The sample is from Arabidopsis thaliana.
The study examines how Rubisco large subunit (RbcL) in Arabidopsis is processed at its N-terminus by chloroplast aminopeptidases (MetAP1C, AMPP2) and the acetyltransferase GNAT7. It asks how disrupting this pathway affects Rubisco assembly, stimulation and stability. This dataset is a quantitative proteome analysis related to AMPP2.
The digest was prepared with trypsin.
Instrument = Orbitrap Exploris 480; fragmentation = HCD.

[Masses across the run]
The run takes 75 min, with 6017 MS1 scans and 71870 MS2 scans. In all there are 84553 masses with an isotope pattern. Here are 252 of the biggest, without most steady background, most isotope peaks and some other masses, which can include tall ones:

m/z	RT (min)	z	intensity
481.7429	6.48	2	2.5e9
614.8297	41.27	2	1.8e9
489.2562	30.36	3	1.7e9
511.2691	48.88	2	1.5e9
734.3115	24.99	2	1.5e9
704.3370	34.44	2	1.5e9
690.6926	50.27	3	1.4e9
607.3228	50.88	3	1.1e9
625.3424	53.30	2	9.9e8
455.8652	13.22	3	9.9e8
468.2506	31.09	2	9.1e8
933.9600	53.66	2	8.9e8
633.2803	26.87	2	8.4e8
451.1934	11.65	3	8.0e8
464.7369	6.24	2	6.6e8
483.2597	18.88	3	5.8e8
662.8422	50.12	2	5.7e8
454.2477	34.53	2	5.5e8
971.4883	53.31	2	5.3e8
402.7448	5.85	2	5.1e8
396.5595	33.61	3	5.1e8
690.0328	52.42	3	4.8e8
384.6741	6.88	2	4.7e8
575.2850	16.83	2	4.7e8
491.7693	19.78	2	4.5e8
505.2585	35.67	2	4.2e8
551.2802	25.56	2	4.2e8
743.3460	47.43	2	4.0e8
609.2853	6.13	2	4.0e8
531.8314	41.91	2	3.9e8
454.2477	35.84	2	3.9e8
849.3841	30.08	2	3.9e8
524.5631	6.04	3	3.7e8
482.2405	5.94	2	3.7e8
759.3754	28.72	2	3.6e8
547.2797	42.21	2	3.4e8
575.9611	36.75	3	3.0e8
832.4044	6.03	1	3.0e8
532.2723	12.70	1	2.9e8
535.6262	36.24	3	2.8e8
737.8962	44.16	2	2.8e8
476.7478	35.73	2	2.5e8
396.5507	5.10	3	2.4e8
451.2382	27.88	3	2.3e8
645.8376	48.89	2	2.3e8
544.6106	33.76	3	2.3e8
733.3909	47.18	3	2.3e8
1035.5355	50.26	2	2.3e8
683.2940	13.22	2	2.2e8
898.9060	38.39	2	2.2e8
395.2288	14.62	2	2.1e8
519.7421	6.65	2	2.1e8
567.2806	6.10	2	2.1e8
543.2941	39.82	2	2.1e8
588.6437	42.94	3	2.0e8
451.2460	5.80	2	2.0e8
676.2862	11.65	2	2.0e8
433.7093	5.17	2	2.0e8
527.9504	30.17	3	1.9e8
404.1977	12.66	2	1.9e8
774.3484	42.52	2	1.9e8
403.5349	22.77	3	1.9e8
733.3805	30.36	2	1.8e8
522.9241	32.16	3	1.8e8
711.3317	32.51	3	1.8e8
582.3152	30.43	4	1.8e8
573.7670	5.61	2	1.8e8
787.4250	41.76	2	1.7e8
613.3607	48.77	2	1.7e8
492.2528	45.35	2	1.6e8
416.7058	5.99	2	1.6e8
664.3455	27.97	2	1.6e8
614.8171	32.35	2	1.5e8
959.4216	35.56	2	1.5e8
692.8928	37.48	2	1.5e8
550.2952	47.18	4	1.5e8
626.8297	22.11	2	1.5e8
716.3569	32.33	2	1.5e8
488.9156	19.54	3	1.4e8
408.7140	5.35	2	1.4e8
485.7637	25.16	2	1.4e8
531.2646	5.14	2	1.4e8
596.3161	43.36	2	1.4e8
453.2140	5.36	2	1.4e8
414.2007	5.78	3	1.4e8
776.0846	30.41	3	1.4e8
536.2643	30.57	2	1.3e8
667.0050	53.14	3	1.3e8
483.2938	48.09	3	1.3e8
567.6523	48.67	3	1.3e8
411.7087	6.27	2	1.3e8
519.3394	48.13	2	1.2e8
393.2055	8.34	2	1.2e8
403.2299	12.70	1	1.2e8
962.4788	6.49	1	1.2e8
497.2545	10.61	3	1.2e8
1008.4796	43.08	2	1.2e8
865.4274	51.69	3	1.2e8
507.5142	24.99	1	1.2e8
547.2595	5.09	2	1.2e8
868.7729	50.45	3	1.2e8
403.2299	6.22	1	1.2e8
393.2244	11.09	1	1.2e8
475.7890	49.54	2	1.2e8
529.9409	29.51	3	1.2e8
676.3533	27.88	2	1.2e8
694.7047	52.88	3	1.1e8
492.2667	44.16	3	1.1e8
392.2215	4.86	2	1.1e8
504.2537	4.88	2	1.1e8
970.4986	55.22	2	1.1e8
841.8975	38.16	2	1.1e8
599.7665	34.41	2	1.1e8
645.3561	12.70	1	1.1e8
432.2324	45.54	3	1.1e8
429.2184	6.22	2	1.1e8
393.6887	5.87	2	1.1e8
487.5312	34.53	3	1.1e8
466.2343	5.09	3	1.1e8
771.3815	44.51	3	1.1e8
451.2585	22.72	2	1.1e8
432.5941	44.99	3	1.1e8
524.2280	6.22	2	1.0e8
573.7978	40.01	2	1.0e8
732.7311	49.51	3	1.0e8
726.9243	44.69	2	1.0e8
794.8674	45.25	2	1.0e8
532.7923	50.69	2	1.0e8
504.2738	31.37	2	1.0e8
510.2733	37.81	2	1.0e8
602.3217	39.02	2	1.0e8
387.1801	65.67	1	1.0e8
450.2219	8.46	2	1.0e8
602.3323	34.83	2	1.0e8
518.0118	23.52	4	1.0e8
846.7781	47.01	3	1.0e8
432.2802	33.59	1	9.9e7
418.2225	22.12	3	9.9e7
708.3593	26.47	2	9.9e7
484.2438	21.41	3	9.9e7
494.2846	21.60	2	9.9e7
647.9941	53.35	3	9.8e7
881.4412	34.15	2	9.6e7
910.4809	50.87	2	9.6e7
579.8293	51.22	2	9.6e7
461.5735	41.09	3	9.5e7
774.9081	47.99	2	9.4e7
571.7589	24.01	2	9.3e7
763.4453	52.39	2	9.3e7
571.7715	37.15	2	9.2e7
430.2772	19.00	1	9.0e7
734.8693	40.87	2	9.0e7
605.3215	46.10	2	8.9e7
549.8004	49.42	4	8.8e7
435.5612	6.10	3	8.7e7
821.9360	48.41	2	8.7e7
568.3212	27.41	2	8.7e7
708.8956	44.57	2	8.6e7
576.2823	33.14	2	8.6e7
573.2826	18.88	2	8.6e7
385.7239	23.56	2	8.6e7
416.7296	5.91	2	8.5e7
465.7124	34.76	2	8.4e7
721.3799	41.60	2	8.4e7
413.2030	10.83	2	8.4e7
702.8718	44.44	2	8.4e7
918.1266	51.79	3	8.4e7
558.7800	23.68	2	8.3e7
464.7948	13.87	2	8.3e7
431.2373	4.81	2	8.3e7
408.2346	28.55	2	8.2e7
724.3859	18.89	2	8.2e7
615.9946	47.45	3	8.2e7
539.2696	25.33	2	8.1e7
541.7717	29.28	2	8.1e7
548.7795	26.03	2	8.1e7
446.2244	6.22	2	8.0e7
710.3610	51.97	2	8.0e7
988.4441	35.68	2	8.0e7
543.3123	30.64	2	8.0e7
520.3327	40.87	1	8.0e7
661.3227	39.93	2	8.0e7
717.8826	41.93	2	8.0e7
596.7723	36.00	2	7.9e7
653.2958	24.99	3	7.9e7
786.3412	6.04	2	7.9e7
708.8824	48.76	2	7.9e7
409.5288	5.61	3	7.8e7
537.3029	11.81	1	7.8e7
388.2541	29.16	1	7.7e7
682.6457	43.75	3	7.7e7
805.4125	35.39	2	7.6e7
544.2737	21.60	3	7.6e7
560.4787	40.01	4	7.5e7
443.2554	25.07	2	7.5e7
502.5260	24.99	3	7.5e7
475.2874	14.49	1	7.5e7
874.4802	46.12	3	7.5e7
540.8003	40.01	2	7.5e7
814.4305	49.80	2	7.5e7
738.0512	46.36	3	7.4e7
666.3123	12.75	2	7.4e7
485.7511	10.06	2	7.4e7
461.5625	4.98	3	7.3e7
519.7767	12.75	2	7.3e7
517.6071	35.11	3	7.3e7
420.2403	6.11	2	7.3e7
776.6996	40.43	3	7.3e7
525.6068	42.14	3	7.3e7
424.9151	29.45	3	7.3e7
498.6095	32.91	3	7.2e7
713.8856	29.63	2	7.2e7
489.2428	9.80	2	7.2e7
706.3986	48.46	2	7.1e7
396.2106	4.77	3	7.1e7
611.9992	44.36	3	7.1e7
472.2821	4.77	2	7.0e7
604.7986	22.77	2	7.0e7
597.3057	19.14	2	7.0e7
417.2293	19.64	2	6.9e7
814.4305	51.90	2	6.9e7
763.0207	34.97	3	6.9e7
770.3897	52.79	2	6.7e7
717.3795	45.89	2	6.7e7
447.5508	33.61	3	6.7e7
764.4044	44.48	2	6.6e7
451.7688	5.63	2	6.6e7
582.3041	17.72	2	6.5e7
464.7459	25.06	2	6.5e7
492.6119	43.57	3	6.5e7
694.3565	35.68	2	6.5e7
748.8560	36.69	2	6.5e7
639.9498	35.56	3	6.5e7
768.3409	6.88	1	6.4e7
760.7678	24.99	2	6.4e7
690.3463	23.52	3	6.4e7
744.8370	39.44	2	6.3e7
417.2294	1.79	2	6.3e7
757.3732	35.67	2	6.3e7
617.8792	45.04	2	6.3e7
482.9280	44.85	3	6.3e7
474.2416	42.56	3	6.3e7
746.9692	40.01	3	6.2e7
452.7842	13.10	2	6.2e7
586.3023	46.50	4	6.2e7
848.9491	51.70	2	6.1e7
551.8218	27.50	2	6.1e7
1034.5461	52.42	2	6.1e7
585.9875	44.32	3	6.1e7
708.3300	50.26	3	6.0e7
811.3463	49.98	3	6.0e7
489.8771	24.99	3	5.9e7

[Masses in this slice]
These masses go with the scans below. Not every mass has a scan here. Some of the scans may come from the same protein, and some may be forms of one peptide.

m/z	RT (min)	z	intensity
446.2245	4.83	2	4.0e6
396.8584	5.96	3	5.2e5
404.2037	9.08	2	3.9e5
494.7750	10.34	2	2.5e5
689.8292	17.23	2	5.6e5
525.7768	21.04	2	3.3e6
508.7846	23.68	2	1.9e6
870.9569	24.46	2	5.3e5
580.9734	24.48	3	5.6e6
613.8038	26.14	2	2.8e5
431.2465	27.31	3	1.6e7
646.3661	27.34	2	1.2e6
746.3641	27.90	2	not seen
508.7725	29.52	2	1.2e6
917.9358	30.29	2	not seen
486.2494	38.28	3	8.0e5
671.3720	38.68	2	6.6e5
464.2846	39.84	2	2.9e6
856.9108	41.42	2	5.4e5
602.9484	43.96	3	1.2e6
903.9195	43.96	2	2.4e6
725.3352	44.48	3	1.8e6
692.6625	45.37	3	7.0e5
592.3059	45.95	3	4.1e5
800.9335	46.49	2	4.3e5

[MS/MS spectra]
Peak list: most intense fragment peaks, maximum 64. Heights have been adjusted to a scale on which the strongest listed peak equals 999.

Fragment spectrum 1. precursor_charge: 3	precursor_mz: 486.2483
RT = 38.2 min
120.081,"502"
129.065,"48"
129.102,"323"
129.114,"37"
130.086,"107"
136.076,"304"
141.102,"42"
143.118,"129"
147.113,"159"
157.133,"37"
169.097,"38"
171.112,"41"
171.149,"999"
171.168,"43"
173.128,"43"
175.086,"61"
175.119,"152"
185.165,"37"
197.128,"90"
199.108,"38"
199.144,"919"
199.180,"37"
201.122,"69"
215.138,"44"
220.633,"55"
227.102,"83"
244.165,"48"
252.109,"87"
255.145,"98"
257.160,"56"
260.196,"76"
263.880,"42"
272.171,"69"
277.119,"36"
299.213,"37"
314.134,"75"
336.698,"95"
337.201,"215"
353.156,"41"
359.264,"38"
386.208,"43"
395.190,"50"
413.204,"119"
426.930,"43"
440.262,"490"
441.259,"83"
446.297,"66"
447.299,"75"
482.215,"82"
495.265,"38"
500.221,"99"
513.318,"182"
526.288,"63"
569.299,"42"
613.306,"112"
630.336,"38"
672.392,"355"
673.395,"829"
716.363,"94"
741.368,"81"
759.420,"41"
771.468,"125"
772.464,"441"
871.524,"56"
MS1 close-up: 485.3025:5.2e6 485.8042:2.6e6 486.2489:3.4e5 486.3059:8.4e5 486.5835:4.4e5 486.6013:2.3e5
Sequence: NHTFIQFEPAPR (very strong, 99%)
Protein: Serine/threonine-protein phosphatase PP2A-3 catalytic subunit (PP2A3, Q07100) (or a close relative)
Annotated peaks:
175.119,y_1+
272.171,y_2+
440.262,y_4+
220.633,y_4++
569.299,y_5+
716.363,y_6+
252.109,b_2+
353.156,b_3+
500.221,b_4+
613.306,b_5+
741.368,b_6+
255.145,y_2-NH3+
482.215,b_4-H2O+
395.190,EPAP internal
120.081,immonium F
129.114,immonium R

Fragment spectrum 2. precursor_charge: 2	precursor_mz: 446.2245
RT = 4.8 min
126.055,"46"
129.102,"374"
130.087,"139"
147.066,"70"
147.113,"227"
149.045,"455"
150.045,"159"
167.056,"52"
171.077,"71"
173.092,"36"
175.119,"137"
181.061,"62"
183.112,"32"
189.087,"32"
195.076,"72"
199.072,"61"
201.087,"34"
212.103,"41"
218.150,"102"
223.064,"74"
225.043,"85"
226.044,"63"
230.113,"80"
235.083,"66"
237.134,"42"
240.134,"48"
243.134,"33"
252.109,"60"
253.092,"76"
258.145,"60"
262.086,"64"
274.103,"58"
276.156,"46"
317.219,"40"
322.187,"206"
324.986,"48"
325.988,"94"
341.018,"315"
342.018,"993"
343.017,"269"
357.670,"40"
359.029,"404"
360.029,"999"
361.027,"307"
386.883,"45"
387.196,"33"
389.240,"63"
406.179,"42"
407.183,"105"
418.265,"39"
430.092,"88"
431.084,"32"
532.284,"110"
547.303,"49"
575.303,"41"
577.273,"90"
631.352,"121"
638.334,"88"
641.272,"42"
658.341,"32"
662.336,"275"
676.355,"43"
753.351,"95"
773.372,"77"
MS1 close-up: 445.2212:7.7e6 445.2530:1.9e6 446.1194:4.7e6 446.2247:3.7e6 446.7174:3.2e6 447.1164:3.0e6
Sequence: TQSGELEK (strong, 90%)
Protein: Coatomer subunit beta-1 (At4g31480, Q9SV21) (or a close relative)
Annotated peaks:
147.113,y_1+
276.156,y_2+
389.240,y_3+
575.303,y_5+
662.336,y_6+
230.113,b_2+
129.102,y_1-H2O+
130.087,y_1-NH3+
258.145,y_2-H2O+
773.372,y_7-NH3+
212.103,b_2-H2O+

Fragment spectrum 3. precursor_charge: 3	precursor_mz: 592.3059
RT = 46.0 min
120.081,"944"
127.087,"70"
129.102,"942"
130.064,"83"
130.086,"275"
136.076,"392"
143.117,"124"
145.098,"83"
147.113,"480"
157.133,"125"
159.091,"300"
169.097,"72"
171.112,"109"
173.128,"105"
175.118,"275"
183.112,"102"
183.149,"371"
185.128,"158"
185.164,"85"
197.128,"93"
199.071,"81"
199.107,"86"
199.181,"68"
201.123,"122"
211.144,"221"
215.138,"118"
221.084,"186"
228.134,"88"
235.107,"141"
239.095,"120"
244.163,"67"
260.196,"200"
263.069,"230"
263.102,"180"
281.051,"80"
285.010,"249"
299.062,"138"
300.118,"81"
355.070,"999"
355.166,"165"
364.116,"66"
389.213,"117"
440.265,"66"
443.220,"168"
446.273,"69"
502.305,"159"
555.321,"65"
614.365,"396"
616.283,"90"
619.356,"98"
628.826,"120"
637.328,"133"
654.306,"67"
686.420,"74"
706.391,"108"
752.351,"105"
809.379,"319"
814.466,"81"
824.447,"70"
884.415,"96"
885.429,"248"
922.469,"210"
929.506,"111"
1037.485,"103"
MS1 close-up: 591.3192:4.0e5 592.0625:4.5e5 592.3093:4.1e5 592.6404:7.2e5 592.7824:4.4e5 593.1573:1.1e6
Sequence: M(ox)DTPSGIKDSIPAWIK (very strong, 99%)
Protein: 1,4-alpha-glucan-branching enzyme 2-2, chloroplastic/amyloplastic (SBE2.2, Q9LZS3) (or a close relative)
Annotated peaks:
147.113,y_1+
260.196,y_2+
446.273,y_3+
614.365,y_5+
929.506,y_8+
706.391,y_13++
263.069,b_2+
364.116,b_3+
129.102,y_1-H2O+
130.086,y_1-NH3+
199.071,b_2-CH4SO+
300.118,b_3-CH4SO+
654.306,b_7-CH4SO+
159.091,immonium W

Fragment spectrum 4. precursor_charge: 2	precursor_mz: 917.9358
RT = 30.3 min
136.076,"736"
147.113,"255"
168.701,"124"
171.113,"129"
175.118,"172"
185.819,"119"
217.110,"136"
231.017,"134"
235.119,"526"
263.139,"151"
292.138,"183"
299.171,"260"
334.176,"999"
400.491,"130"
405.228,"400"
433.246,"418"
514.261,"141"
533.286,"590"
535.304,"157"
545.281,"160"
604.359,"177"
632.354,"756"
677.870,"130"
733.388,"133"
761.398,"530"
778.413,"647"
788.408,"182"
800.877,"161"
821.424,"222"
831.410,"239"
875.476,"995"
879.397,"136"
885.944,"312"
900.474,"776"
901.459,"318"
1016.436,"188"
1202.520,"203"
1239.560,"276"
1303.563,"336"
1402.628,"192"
Sequence: GIYVVTADHGNAEDM(ox)VK (very strong, 99%)
Protein: 2,3-bisphosphoglycerate-independent phosphoglycerate mutase 1 (PGM1, O04499) (or a close relative)
Annotated peaks:
147.113,y_1+
879.397,y_8+
1016.436,y_9+
1202.520,y_11+
1303.563,y_12+
1402.628,y_13+
171.113,b_2+
334.176,b_3+
433.246,b_4+
1239.560,y_12-CH4SO+
885.944,precursor-CH4SO++
136.076,immonium Y

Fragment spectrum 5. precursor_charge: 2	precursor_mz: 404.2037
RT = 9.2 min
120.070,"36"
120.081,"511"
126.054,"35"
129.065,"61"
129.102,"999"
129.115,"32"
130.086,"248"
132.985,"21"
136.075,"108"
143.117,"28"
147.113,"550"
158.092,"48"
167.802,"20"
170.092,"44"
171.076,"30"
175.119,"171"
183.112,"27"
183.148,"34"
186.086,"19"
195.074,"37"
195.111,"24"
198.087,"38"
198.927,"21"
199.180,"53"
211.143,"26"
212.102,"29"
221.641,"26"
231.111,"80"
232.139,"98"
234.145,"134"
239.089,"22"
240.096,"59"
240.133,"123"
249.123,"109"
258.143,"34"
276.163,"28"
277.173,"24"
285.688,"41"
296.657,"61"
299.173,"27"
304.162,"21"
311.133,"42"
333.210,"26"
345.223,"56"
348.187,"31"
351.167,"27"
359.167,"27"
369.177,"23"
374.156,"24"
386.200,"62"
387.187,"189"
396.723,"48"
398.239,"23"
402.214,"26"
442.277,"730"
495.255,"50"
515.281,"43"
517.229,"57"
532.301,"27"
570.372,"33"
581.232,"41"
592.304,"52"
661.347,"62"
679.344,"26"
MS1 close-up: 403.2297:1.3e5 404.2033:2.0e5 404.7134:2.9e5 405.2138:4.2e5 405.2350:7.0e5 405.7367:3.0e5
Sequence: QSPFNSK (very strong, 99%)
Protein: hypothetical protein (AT9943_LOCUS20588, A0A7G2FDU6)
Annotated peaks:
147.113,y_1+
234.145,y_2+
348.187,y_3+
495.255,y_4+
592.304,y_5+
296.657,y_5++
679.344,y_6+
129.102,y_1-H2O+
130.086,y_1-NH3+
198.087,b_2-H2O+
120.081,immonium F

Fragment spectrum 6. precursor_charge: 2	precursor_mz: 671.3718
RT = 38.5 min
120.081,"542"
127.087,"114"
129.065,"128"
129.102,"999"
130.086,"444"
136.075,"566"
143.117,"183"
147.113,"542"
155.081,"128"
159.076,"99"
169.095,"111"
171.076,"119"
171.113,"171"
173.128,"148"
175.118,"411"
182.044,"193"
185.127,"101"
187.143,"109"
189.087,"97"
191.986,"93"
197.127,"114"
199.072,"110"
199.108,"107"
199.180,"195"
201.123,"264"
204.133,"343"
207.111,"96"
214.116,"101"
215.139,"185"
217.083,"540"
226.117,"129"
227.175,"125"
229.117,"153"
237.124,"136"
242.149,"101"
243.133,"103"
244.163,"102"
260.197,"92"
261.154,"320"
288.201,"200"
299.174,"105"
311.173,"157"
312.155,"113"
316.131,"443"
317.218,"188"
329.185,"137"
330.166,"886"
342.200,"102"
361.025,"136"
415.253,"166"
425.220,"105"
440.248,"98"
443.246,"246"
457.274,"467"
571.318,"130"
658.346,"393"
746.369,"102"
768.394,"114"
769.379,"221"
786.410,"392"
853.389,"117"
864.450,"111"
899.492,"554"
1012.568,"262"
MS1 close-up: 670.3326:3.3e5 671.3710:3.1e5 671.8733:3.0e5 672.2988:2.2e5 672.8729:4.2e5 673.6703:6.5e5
Sequence: TDLLLQSNPVNK (very strong, 99%)
Protein: Glutathione S-transferase U27 (GSTU27, Q9LZG7)
Annotated peaks:
147.113,y_1+
261.154,y_2+
457.274,y_4+
571.318,y_5+
658.346,y_6+
786.410,y_7+
899.492,y_8+
1012.568,y_9+
217.083,b_2+
330.166,b_3+
443.246,b_4+
129.102,y_1-H2O+
130.086,y_1-NH3+
440.248,y_4-NH3+
768.394,y_7-H2O+
769.379,y_7-NH3+
199.072,b_2-H2O+
312.155,b_3-H2O+
189.087,a_2+
415.253,a_4+
197.127,PV internal
199.180,LL-CO internal
201.123,DL-CO internal
214.116,VN internal
227.175,LL internal
229.117,DL internal
242.149,LQ internal
311.173,NPV internal
342.200,DLL internal

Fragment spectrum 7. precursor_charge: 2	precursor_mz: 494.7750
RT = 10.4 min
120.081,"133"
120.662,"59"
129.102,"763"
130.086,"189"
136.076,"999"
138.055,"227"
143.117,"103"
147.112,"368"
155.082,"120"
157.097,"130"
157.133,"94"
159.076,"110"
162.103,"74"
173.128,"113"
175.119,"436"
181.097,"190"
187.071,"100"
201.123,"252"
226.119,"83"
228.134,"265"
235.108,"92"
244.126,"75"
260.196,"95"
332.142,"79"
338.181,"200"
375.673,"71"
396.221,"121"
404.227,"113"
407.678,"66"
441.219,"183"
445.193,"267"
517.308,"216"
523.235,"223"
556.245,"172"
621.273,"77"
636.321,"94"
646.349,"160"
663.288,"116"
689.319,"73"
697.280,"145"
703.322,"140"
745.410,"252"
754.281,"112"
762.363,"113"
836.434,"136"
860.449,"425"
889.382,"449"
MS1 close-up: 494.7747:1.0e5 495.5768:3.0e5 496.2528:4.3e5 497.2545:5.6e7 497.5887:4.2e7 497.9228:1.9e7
Sequence: KDVEIASAR (very strong, 99%)
Protein: hypothetical protein (AT9943_LOCUS20588, A0A7G2FDU6)
Annotated peaks:
175.119,y_1+
404.227,y_4+
517.308,y_5+
646.349,y_6+
745.410,y_7+
860.449,y_8+
244.126,b_2+
226.119,b_2-H2O+

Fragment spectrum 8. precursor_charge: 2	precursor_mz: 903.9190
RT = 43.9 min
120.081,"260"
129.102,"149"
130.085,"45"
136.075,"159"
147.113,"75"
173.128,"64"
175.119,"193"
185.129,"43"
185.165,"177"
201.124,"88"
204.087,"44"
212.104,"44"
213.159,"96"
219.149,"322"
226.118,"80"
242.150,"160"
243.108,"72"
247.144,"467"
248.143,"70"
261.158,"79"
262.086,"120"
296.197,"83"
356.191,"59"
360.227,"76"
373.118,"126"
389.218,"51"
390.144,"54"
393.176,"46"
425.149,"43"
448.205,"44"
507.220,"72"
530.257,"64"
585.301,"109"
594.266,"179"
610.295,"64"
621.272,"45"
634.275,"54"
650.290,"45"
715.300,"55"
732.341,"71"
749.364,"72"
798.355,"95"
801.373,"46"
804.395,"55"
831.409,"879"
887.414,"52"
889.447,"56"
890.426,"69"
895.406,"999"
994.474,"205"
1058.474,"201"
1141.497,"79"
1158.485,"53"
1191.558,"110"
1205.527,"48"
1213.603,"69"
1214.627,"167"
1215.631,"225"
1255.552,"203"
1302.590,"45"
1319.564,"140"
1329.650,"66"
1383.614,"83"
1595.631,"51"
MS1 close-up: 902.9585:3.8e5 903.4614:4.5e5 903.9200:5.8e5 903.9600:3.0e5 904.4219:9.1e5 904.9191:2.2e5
Sequence: VFLQNM(ox)YPGFSGAM(ox)GR (very strong, 99%)
Protein: Lectin-like protein (LLP, Q9LZF5)
Annotated peaks:
175.119,y_1+
594.266,y_6+
798.355,y_8+
895.406,y_9+
448.205,y_9++
1058.474,y_10+
247.144,b_2+
360.227,b_3+
749.364,b_6+
831.409,y_9-CH4SO+
994.474,y_10-CH4SO+
1255.552,y_12-CH4SO+
1383.614,y_13-CH4SO+
715.300,y_13-H2O++
585.301,b_5-NH3+
732.341,b_6-NH3+
219.149,a_2+
242.150,LQ internal
243.108,QN internal
261.158,FL internal
262.086,NM(ox) internal
356.191,LQN internal
389.218,FLQ internal
390.144,QNM(ox) internal
425.149,NM(ox)Y internal
120.081,immonium F
136.075,immonium Y

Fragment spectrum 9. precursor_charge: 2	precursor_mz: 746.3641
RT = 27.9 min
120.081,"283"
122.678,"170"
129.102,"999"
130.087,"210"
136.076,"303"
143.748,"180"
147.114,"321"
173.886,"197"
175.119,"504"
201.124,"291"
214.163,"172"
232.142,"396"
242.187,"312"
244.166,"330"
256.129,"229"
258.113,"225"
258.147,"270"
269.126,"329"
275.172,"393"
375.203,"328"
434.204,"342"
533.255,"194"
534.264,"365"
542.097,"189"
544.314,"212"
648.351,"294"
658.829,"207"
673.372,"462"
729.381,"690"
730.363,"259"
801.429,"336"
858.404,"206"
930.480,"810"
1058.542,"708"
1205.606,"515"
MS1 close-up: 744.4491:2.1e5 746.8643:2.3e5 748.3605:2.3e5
Sequence: ASQFQEQELAQGR (very strong, 99%)
Protein: Transcription factor TCP22 (TCP22, Q9C7G4)
Annotated peaks:
175.119,y_1+
232.142,y_2+
544.314,y_5+
673.372,y_6+
801.429,y_7+
930.480,y_8+
1058.542,y_9+
1205.606,y_10+
434.204,b_4+
658.829,y_11-NH3++
269.126,b_3-H2O+
258.113,QE internal
120.081,immonium F

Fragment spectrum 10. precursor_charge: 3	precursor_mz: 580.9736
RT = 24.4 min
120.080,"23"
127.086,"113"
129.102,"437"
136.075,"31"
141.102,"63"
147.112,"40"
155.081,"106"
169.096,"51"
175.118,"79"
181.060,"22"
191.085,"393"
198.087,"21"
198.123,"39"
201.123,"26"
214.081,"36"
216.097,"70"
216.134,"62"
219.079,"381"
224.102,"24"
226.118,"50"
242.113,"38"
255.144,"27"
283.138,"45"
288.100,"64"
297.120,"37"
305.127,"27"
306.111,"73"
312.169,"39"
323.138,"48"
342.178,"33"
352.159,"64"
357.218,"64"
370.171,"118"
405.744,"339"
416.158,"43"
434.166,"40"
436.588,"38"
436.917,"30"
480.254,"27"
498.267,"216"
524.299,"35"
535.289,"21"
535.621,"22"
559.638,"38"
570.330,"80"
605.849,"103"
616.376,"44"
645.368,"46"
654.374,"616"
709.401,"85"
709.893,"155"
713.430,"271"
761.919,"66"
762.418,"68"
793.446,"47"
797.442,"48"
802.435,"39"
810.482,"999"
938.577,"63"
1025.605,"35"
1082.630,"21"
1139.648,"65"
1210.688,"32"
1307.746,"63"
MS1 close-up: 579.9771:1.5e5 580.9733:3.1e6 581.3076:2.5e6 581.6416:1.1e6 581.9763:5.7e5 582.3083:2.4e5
Sequence: M(ox)ASQPAGGSKPPTVQIR (very strong, 99%)
Protein: Ras-related protein RABD2c (RABD2C, Q9SEH3)
Annotated peaks:
175.118,y_1+
616.376,y_5+
713.430,y_6+
357.218,y_6++
810.482,y_7+
405.744,y_7++
938.577,y_8+
1025.605,y_9+
1082.630,y_10+
1139.648,y_11+
570.330,y_11++
1210.688,y_12+
605.849,y_12++
1307.746,y_13+
654.374,y_13++
761.919,y_15++
797.442,y_16++
219.079,b_2+
306.111,b_3+
434.166,b_4+
645.368,y_13-H2O++
709.401,y_14-H2O++
709.893,y_14-NH3++
155.081,b_2-CH4SO+
242.113,b_3-CH4SO+
288.100,b_3-H2O+
370.171,b_4-CH4SO+
416.158,b_4-H2O+
191.085,a_2+
559.638,precursor-CH4SO+++
141.102,PA-CO internal
169.096,PA internal
198.087,SQ-H2O internal
198.123,QP-CO internal
201.123,TV internal
216.097,SQ internal
216.134,SK internal
226.118,QP internal
283.138,PAGG internal
498.267,PAGGSK internal
762.418,y_15++ isotope

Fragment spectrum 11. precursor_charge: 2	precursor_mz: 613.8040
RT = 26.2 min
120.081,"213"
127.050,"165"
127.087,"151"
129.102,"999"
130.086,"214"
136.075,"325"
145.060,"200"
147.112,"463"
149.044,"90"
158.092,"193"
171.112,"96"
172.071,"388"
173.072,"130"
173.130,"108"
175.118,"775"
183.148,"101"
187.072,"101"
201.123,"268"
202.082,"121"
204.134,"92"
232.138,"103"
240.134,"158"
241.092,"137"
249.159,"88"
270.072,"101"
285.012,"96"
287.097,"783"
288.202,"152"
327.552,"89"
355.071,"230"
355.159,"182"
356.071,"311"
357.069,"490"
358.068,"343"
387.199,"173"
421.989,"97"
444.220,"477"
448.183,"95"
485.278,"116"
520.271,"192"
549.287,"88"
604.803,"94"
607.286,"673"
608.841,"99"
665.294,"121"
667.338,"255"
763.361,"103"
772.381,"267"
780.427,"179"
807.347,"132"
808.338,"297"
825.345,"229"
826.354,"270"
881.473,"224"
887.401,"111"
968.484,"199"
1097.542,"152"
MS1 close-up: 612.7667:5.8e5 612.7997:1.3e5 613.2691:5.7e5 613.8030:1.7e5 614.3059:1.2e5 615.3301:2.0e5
Sequence: SGGGSTLFSQASK (very strong, 99%)
Protein: Transcription factor TCP22 (TCP22, Q9C7G4)
Annotated peaks:
147.112,y_1+
520.271,y_5+
667.338,y_6+
780.427,y_7+
881.473,y_8+
145.060,b_2+
202.082,b_3+
129.102,y_1-H2O+
130.086,y_1-NH3+
127.050,b_2-H2O+
241.092,b_4-H2O+
604.803,precursor-H2O++
120.081,immonium F

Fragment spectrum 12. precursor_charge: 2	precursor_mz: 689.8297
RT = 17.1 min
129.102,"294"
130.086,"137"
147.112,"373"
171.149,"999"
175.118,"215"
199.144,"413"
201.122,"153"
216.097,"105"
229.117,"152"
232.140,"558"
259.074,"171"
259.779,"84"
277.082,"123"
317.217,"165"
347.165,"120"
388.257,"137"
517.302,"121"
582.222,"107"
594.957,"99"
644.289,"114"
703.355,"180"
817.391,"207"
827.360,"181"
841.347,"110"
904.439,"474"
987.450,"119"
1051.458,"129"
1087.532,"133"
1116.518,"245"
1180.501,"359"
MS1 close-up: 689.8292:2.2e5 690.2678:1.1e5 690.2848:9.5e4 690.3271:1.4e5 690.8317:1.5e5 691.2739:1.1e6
Sequence: VVEM(ox)SNGEEAGIK (very strong, 99%)
Protein: hypothetical protein (AT9943_LOCUS20588, A0A7G2FDU6)
Annotated peaks:
147.112,y_1+
317.217,y_3+
388.257,y_4+
517.302,y_5+
703.355,y_7+
817.391,y_8+
904.439,y_9+
1051.458,y_10+
1180.501,y_11+
199.144,b_2+
129.102,y_1-H2O+
130.086,y_1-NH3+
1116.518,y_11-CH4SO+
171.149,a_2+
201.122,VE-CO internal
229.117,VE internal
259.074,EM(ox)-H2O internal
277.082,EM(ox) internal

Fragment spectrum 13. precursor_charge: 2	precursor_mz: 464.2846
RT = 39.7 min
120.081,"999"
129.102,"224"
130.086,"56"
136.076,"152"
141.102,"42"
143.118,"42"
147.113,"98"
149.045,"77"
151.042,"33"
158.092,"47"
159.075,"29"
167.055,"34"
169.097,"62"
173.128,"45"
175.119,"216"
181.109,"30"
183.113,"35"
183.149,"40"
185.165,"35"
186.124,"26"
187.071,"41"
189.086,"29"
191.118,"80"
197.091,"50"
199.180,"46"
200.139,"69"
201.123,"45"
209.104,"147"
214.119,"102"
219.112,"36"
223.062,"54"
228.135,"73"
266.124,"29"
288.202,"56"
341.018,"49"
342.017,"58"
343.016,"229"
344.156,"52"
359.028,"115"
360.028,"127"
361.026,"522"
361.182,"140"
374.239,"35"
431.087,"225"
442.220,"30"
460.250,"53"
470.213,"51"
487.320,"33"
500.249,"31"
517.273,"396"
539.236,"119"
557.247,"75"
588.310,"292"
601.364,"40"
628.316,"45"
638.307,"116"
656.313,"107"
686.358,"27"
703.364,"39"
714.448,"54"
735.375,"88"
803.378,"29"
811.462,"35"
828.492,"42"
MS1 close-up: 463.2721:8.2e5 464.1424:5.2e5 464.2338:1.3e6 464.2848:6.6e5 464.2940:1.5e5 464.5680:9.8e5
Sequence: VNLNLNLK (strong, 90%)
Protein: Lectin-like protein (LLP, Q9LZF5)
Annotated peaks:
147.113,y_1+
374.239,y_3+
487.320,y_4+
601.364,y_5+
714.448,y_6+
828.492,y_7+
214.119,b_2+
129.102,y_1-H2O+
130.086,y_1-NH3+
811.462,y_7-NH3+
197.091,b_2-NH3+
186.124,a_2+

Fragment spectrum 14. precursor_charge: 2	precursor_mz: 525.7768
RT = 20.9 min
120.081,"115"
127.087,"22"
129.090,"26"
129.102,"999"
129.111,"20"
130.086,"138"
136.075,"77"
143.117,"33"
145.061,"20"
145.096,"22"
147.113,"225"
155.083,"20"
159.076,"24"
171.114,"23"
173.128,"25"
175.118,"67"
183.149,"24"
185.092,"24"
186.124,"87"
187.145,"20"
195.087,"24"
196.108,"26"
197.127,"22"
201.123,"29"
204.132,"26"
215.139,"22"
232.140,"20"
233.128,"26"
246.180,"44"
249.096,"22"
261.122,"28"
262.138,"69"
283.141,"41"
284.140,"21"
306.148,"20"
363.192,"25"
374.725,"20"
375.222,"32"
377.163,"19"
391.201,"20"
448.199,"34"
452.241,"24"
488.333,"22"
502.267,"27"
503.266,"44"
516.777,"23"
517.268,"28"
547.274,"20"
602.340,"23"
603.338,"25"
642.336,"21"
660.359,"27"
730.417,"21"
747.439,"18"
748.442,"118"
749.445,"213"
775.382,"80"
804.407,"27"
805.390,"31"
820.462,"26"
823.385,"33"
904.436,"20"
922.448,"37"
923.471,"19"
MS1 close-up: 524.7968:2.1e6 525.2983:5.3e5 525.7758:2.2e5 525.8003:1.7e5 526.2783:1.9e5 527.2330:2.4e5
Sequence: FKDLVADDK (very strong, 99%)
Protein: At1g49750 (At1g49750, Q9FXA1)
Annotated peaks:
147.113,y_1+
262.138,y_2+
377.163,y_3+
448.199,y_4+
547.274,y_5+
660.359,y_6+
775.382,y_7+
452.241,y_8++
391.201,b_3+
904.436,b_8+
129.102,y_1-H2O+
130.086,y_1-NH3+
642.336,y_6-H2O+
516.777,precursor-H2O++
517.268,precursor-NH3++
120.081,immonium F

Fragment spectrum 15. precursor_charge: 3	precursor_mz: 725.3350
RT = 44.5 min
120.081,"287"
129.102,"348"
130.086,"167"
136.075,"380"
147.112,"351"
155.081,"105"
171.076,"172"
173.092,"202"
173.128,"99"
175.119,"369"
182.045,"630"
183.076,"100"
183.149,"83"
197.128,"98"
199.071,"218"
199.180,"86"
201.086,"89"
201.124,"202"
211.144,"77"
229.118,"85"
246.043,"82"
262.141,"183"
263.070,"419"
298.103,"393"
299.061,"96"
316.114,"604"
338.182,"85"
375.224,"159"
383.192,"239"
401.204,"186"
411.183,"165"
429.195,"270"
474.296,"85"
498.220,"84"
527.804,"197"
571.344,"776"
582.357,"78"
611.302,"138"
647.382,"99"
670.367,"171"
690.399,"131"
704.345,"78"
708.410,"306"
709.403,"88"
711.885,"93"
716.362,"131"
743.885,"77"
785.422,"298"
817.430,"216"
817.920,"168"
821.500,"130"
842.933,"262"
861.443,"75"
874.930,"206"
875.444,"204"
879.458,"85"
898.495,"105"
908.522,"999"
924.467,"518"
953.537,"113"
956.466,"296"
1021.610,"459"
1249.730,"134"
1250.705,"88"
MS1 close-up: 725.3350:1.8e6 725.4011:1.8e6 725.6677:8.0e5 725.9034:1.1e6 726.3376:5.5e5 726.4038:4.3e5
Sequence: DM(ox)YDFM(ox)AVDRPSTPLIDR (strong, 90%)
Protein: 1,4-alpha-glucan-branching enzyme 2-2, chloroplastic/amyloplastic (SBE2.2, Q9LZS3)
Annotated peaks:
175.119,y_1+
898.495,y_8+
527.804,y_9++
670.367,y_12++
743.885,y_13++
817.430,y_14++
874.930,y_15++
956.466,y_16++
263.070,b_2+
711.885,y_13-CH4SO++
785.422,y_14-CH4SO++
842.933,y_15-CH4SO++
924.467,y_16-CH4SO++
199.071,b_2-CH4SO+
383.192,PSTP internal
120.081,immonium F
136.075,immonium Y

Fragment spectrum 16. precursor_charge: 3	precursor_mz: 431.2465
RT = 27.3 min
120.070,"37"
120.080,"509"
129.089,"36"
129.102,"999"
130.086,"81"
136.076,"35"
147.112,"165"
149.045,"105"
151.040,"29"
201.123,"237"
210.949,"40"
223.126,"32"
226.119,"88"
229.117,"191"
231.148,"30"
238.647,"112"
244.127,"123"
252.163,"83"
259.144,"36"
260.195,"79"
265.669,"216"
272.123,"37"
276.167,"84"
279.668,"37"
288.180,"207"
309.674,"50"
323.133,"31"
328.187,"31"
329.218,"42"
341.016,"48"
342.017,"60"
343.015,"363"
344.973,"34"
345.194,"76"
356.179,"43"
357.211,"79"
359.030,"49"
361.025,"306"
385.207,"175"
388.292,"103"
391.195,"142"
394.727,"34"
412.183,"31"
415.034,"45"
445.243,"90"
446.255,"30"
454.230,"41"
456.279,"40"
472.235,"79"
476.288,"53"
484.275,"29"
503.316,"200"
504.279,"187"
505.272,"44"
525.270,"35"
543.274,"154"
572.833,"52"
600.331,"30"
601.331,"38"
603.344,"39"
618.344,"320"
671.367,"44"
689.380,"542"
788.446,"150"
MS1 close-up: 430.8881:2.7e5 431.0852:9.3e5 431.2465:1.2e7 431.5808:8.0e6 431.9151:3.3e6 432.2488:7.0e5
Against scan 14, the neutral mass is about 241.18 Da heavier. Shared peaks include scan 14's b_3+ and y_1+. Shifted by that mass, divided by the ion's charge: scan 14's y_2+ to 503.316 (y_4+ here), y_3+ to 618.344 (y_5+ here), y_4+ to 689.380 (y_6+ here), y_5+ to 788.446 (y_7+ here), y_8++ to 572.833 (y_10++ here).
Sequence: FKDLVADDKLK (very strong, 99%)
Protein: At1g49750 (At1g49750, Q9FXA1)
Annotated peaks:
147.112,y_1+
260.195,y_2+
388.292,y_3+
503.316,y_4+
252.163,y_4++
618.344,y_5+
309.674,y_5++
689.380,y_6+
345.194,y_6++
788.446,y_7+
394.727,y_7++
572.833,y_10++
276.167,b_2+
391.195,b_3+
504.279,b_4+
603.344,b_5+
129.102,y_1-H2O+
130.086,y_1-NH3+
600.331,y_5-H2O+
671.367,y_6-H2O+
259.144,b_2-NH3+
244.127,b_4-NH3++
201.123,DL-CO internal
229.117,DL internal
328.187,DLV internal
357.211,KDL internal
456.279,KDLV internal
472.235,DDKL internal
120.080,immonium F

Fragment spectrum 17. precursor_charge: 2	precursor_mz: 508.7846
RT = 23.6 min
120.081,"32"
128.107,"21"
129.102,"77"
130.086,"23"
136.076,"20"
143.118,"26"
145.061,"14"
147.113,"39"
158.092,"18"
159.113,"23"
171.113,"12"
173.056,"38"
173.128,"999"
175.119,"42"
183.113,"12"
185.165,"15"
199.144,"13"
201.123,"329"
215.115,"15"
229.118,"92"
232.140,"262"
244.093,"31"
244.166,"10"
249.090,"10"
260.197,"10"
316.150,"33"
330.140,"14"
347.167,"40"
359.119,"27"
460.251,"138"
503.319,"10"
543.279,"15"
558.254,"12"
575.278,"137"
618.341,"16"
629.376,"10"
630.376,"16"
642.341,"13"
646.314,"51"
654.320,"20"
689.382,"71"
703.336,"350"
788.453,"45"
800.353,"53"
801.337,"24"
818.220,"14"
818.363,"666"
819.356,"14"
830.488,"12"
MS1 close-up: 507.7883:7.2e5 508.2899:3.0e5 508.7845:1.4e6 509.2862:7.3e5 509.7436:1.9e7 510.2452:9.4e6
Compared with scan 16, the neutral mass is about 275.16 Da lighter. The peaks in common include scan 16's y_1+, y_2+, y_4+, y_5+, y_6+ and y_7+. Shifted by that mass: scan 16's b_4+ to 229.118 (b_2+ here).
Sequence: DLVADDKLK (very strong, 99%)
Protein: At1g49750 (At1g49750, Q9FXA1)
Annotated peaks:
147.113,y_1+
260.197,y_2+
503.319,y_4+
618.341,y_5+
689.382,y_6+
788.453,y_7+
229.118,b_2+
129.102,y_1-H2O+
130.086,y_1-NH3+
201.123,a_2+

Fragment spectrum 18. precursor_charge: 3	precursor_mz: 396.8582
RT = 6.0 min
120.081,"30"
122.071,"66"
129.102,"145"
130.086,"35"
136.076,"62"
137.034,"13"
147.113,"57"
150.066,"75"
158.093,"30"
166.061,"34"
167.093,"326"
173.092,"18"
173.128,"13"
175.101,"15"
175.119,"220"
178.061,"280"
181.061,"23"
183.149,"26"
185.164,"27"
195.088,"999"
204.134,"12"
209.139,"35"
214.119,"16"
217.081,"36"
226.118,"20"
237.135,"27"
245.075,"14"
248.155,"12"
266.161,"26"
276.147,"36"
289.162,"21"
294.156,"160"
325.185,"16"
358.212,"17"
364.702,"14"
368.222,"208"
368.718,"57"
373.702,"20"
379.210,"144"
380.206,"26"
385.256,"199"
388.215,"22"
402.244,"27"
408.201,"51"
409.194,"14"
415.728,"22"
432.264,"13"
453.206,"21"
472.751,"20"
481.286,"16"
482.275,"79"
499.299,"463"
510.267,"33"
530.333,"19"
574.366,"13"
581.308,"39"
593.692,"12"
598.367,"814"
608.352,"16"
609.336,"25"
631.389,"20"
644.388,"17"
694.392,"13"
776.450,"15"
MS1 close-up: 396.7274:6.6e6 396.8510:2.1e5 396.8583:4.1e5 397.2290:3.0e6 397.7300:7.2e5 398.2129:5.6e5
Sequence: DENDANKLNR (strong, 90%)
Protein: Coatomer subunit beta-1 (At4g31480, Q9SV21) (or a close relative)
Annotated peaks:
175.119,y_1+
289.162,y_2+
402.244,y_3+
530.333,y_4+
644.388,y_5+
358.212,y_6++
415.728,y_7++
472.751,y_8++
245.075,b_2+
158.093,y_1-NH3+
217.081,a_2+
Probable second peptide in the scan: GHVNPIR, 2+, precursor 396.73. Ions: b_2+ 195.088, b_3+ 294.156, y_3+ 385.256, b_4+ 408.201, y_4+ 499.299, y_5+ 598.367

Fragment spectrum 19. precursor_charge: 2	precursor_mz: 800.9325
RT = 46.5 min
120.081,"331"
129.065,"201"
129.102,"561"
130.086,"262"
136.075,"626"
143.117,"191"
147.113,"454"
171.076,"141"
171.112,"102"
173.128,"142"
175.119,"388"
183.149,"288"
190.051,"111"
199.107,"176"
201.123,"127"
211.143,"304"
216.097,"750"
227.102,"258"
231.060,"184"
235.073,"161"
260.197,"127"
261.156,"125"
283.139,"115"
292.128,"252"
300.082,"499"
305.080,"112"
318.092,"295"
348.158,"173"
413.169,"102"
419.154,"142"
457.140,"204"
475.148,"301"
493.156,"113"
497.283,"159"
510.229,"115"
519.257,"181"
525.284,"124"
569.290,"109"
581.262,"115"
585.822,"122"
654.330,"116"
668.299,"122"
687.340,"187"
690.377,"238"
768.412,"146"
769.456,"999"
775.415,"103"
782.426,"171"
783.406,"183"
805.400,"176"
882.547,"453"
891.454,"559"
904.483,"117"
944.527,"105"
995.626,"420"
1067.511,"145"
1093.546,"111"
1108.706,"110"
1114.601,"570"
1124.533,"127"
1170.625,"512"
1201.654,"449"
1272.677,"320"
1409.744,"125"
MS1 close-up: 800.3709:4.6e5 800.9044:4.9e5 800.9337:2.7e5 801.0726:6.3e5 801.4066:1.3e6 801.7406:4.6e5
Sequence: EESM(ox)IILPGQAVGLK (strong, 90%)
Protein: hypothetical protein (AT9943_LOCUS20588, A0A7G2FDU6)
Annotated peaks:
147.113,y_1+
260.197,y_2+
769.456,y_8+
882.547,y_9+
995.626,y_10+
1108.706,y_11+
493.156,b_4+
129.102,y_1-H2O+
130.086,y_1-NH3+
475.148,b_4-H2O+
768.412,b_7-CH4SO+
283.139,PGQ internal
348.158,SM(ox)I internal
Probable second peptide in the scan: TNYGAIPTSSHASPLVDVESLSR, 3+, precursor 801.07. Ions: y_1+ 175.119, b_2+ 216.097, y_6+ 690.377, y_7+ 805.400, y_12+ 1272.677, y_13+ 1409.744

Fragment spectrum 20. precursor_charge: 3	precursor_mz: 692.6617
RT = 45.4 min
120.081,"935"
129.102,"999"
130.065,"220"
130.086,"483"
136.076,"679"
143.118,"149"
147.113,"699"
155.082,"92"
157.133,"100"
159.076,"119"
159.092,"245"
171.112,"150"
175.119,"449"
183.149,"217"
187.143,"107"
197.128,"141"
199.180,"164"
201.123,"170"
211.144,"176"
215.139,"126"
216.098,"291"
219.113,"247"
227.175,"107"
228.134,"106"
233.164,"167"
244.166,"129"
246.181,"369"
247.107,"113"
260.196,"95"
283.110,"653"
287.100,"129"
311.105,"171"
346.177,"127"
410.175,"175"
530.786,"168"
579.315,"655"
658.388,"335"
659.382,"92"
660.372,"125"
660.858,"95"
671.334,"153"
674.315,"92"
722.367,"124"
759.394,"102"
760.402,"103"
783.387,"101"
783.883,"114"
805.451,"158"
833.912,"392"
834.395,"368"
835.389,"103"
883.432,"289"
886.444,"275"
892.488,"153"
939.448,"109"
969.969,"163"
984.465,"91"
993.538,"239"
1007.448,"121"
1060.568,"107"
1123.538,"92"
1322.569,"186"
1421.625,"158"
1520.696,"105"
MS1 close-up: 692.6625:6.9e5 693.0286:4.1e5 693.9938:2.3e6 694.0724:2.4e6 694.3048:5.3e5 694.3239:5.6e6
Sequence: M(ox)YVTLDRYENDWEVVK (strong, 90%)
Protein: 2,3-bisphosphoglycerate-independent phosphoglycerate mutase 1 (PGM1, O04499)
Annotated peaks:
147.113,y_1+
246.181,y_2+
660.372,y_5+
783.387,y_12++
833.912,y_13++
883.432,y_14++
311.105,b_2+
410.175,b_3+
129.102,y_1-H2O+
130.086,y_1-NH3+
247.107,b_2-CH4SO+
346.177,b_3-CH4SO+
1123.538,b_9-CH4SO+
283.110,a_2+
671.334,precursor-CH4SO+++
136.076,immonium Y
159.092,immonium W
783.883,y_12++ isotope

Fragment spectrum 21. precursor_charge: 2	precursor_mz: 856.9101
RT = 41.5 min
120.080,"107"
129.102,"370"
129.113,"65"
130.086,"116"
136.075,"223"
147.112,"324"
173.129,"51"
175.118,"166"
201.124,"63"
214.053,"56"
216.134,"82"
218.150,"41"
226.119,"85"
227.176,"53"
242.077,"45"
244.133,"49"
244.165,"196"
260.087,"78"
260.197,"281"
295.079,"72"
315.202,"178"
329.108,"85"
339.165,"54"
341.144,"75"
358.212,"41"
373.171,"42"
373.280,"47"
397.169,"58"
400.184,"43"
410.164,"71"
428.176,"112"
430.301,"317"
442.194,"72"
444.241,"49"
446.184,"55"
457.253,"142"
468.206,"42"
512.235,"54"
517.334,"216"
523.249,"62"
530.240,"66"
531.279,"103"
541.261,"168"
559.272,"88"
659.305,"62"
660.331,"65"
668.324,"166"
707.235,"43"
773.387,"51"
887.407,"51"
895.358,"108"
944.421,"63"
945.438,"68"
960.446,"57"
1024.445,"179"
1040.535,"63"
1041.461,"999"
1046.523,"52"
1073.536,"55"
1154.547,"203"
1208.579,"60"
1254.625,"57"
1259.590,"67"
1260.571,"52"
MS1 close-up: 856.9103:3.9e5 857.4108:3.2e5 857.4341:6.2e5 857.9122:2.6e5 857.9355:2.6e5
Sequence: LSDGSVIPGNNFSYDK (very strong, 99%)
Protein: 1,4-alpha-glucan-branching enzyme 2-2, chloroplastic/amyloplastic (SBE2.2, Q9LZS3)
Annotated peaks:
147.112,y_1+
512.235,y_4+
659.305,y_5+
944.421,y_8+
1041.461,y_9+
1154.547,y_10+
201.124,b_2+
373.171,b_4+
559.272,b_6+
129.102,y_1-H2O+
130.086,y_1-NH3+
244.133,y_2-H2O+
1024.445,y_9-NH3+
442.194,b_5-H2O+
541.261,b_6-H2O+
173.129,a_2+
531.279,a_6+
242.077,SDG-H2O internal
260.087,SDG internal
120.080,immonium F
136.075,immonium Y

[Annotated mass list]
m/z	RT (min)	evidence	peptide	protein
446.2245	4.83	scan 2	TQSGELEK	At4g31480 (or a close relative)
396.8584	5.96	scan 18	DENDANKLNR	At4g31480 (or a close relative)
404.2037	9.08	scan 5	QSPFNSK	hypothetical protein (A0A7G2FDU6)
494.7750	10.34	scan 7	KDVEIASAR	hypothetical protein (A0A7G2FDU6)
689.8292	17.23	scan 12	VVEM(ox)SNGEEAGIK	hypothetical protein (A0A7G2FDU6)
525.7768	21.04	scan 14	FKDLVADDK	At1g49750 (Q9FXA1)
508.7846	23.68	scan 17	DLVADDKLK	At1g49750 (Q9FXA1)
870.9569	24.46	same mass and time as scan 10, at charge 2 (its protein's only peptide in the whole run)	M(ox)ASQPAGGSKPPTVQIR	RABD2C (rests on one peptide)
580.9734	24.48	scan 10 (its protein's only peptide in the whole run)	M(ox)ASQPAGGSKPPTVQIR	RABD2C (rests on one peptide)
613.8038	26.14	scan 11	SGGGSTLFSQASK	TCP22
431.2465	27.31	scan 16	FKDLVADDKLK	At1g49750 (Q9FXA1)
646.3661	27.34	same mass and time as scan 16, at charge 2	FKDLVADDKLK	At1g49750 (Q9FXA1)
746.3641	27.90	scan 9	ASQFQEQELAQGR	TCP22
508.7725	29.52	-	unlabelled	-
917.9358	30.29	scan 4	GIYVVTADHGNAEDM(ox)VK	PGM1 (or a close relative)
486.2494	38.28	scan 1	NHTFIQFEPAPR	PP2A3 (or a close relative)
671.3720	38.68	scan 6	TDLLLQSNPVNK	GSTU27
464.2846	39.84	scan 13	VNLNLNLK	LLP
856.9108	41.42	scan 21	LSDGSVIPGNNFSYDK	SBE2.2
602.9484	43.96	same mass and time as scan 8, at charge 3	VFLQNM(ox)YPGFSGAM(ox)GR	LLP
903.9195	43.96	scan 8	VFLQNM(ox)YPGFSGAM(ox)GR	LLP
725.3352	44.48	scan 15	DM(ox)YDFM(ox)AVDRPSTPLIDR	SBE2.2
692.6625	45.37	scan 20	M(ox)YVTLDRYENDWEVVK	PGM1
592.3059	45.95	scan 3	M(ox)DTPSGIKDSIPAWIK	SBE2.2 (or a close relative)
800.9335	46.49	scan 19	EESM(ox)IILPGQAVGLK	hypothetical protein (A0A7G2FDU6)

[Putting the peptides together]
- Scans 2 and 18: 2 peptides of Coatomer subunit beta-1 (At4g31480, Q9SV21). These scans cover residues 363-370 and 707-716 of its 948 residues. Each could also come from a close relative.
- Scans 3, 15 and 21: 3 peptides of 1,4-alpha-glucan-branching enzyme 2-2, chloroplastic/amyloplastic (SBE2.2, Q9LZS3). These scans cover residues 239-254, 591-608 and 651-666 of its 805 residues. 1 of the peptides could also come from a close relative.
- Scans 4 and 20: 2 peptides of 2,3-bisphosphoglycerate-independent phosphoglycerate mutase 1 (PGM1, O04499). These scans cover residues 206-221 and 463-479 of its 557 residues. 1 of the peptides could also come from a close relative.
- Scans 5, 7, 12 and 19: 4 peptides of hypothetical protein (AT9943_LOCUS20588, A0A7G2FDU6). These scans cover residues 86-94, 230-242, 269-275 and 796-810 of its 843 residues.
- Scans 8 and 13: 2 peptides of Lectin-like protein (LLP, Q9LZF5). These scans cover residues 20-27 and 240-255 of its 274 residues.
- Scans 9 and 11: 2 peptides of Transcription factor TCP22 (TCP22, Q9C7G4). These scans cover residues 136-148 and 236-248 of its 375 residues.
- Scans 14, 16 and 17: 3 peptides of At1g49750 (At1g49750, Q9FXA1). These scans cover residues 134-144 of its 494 residues.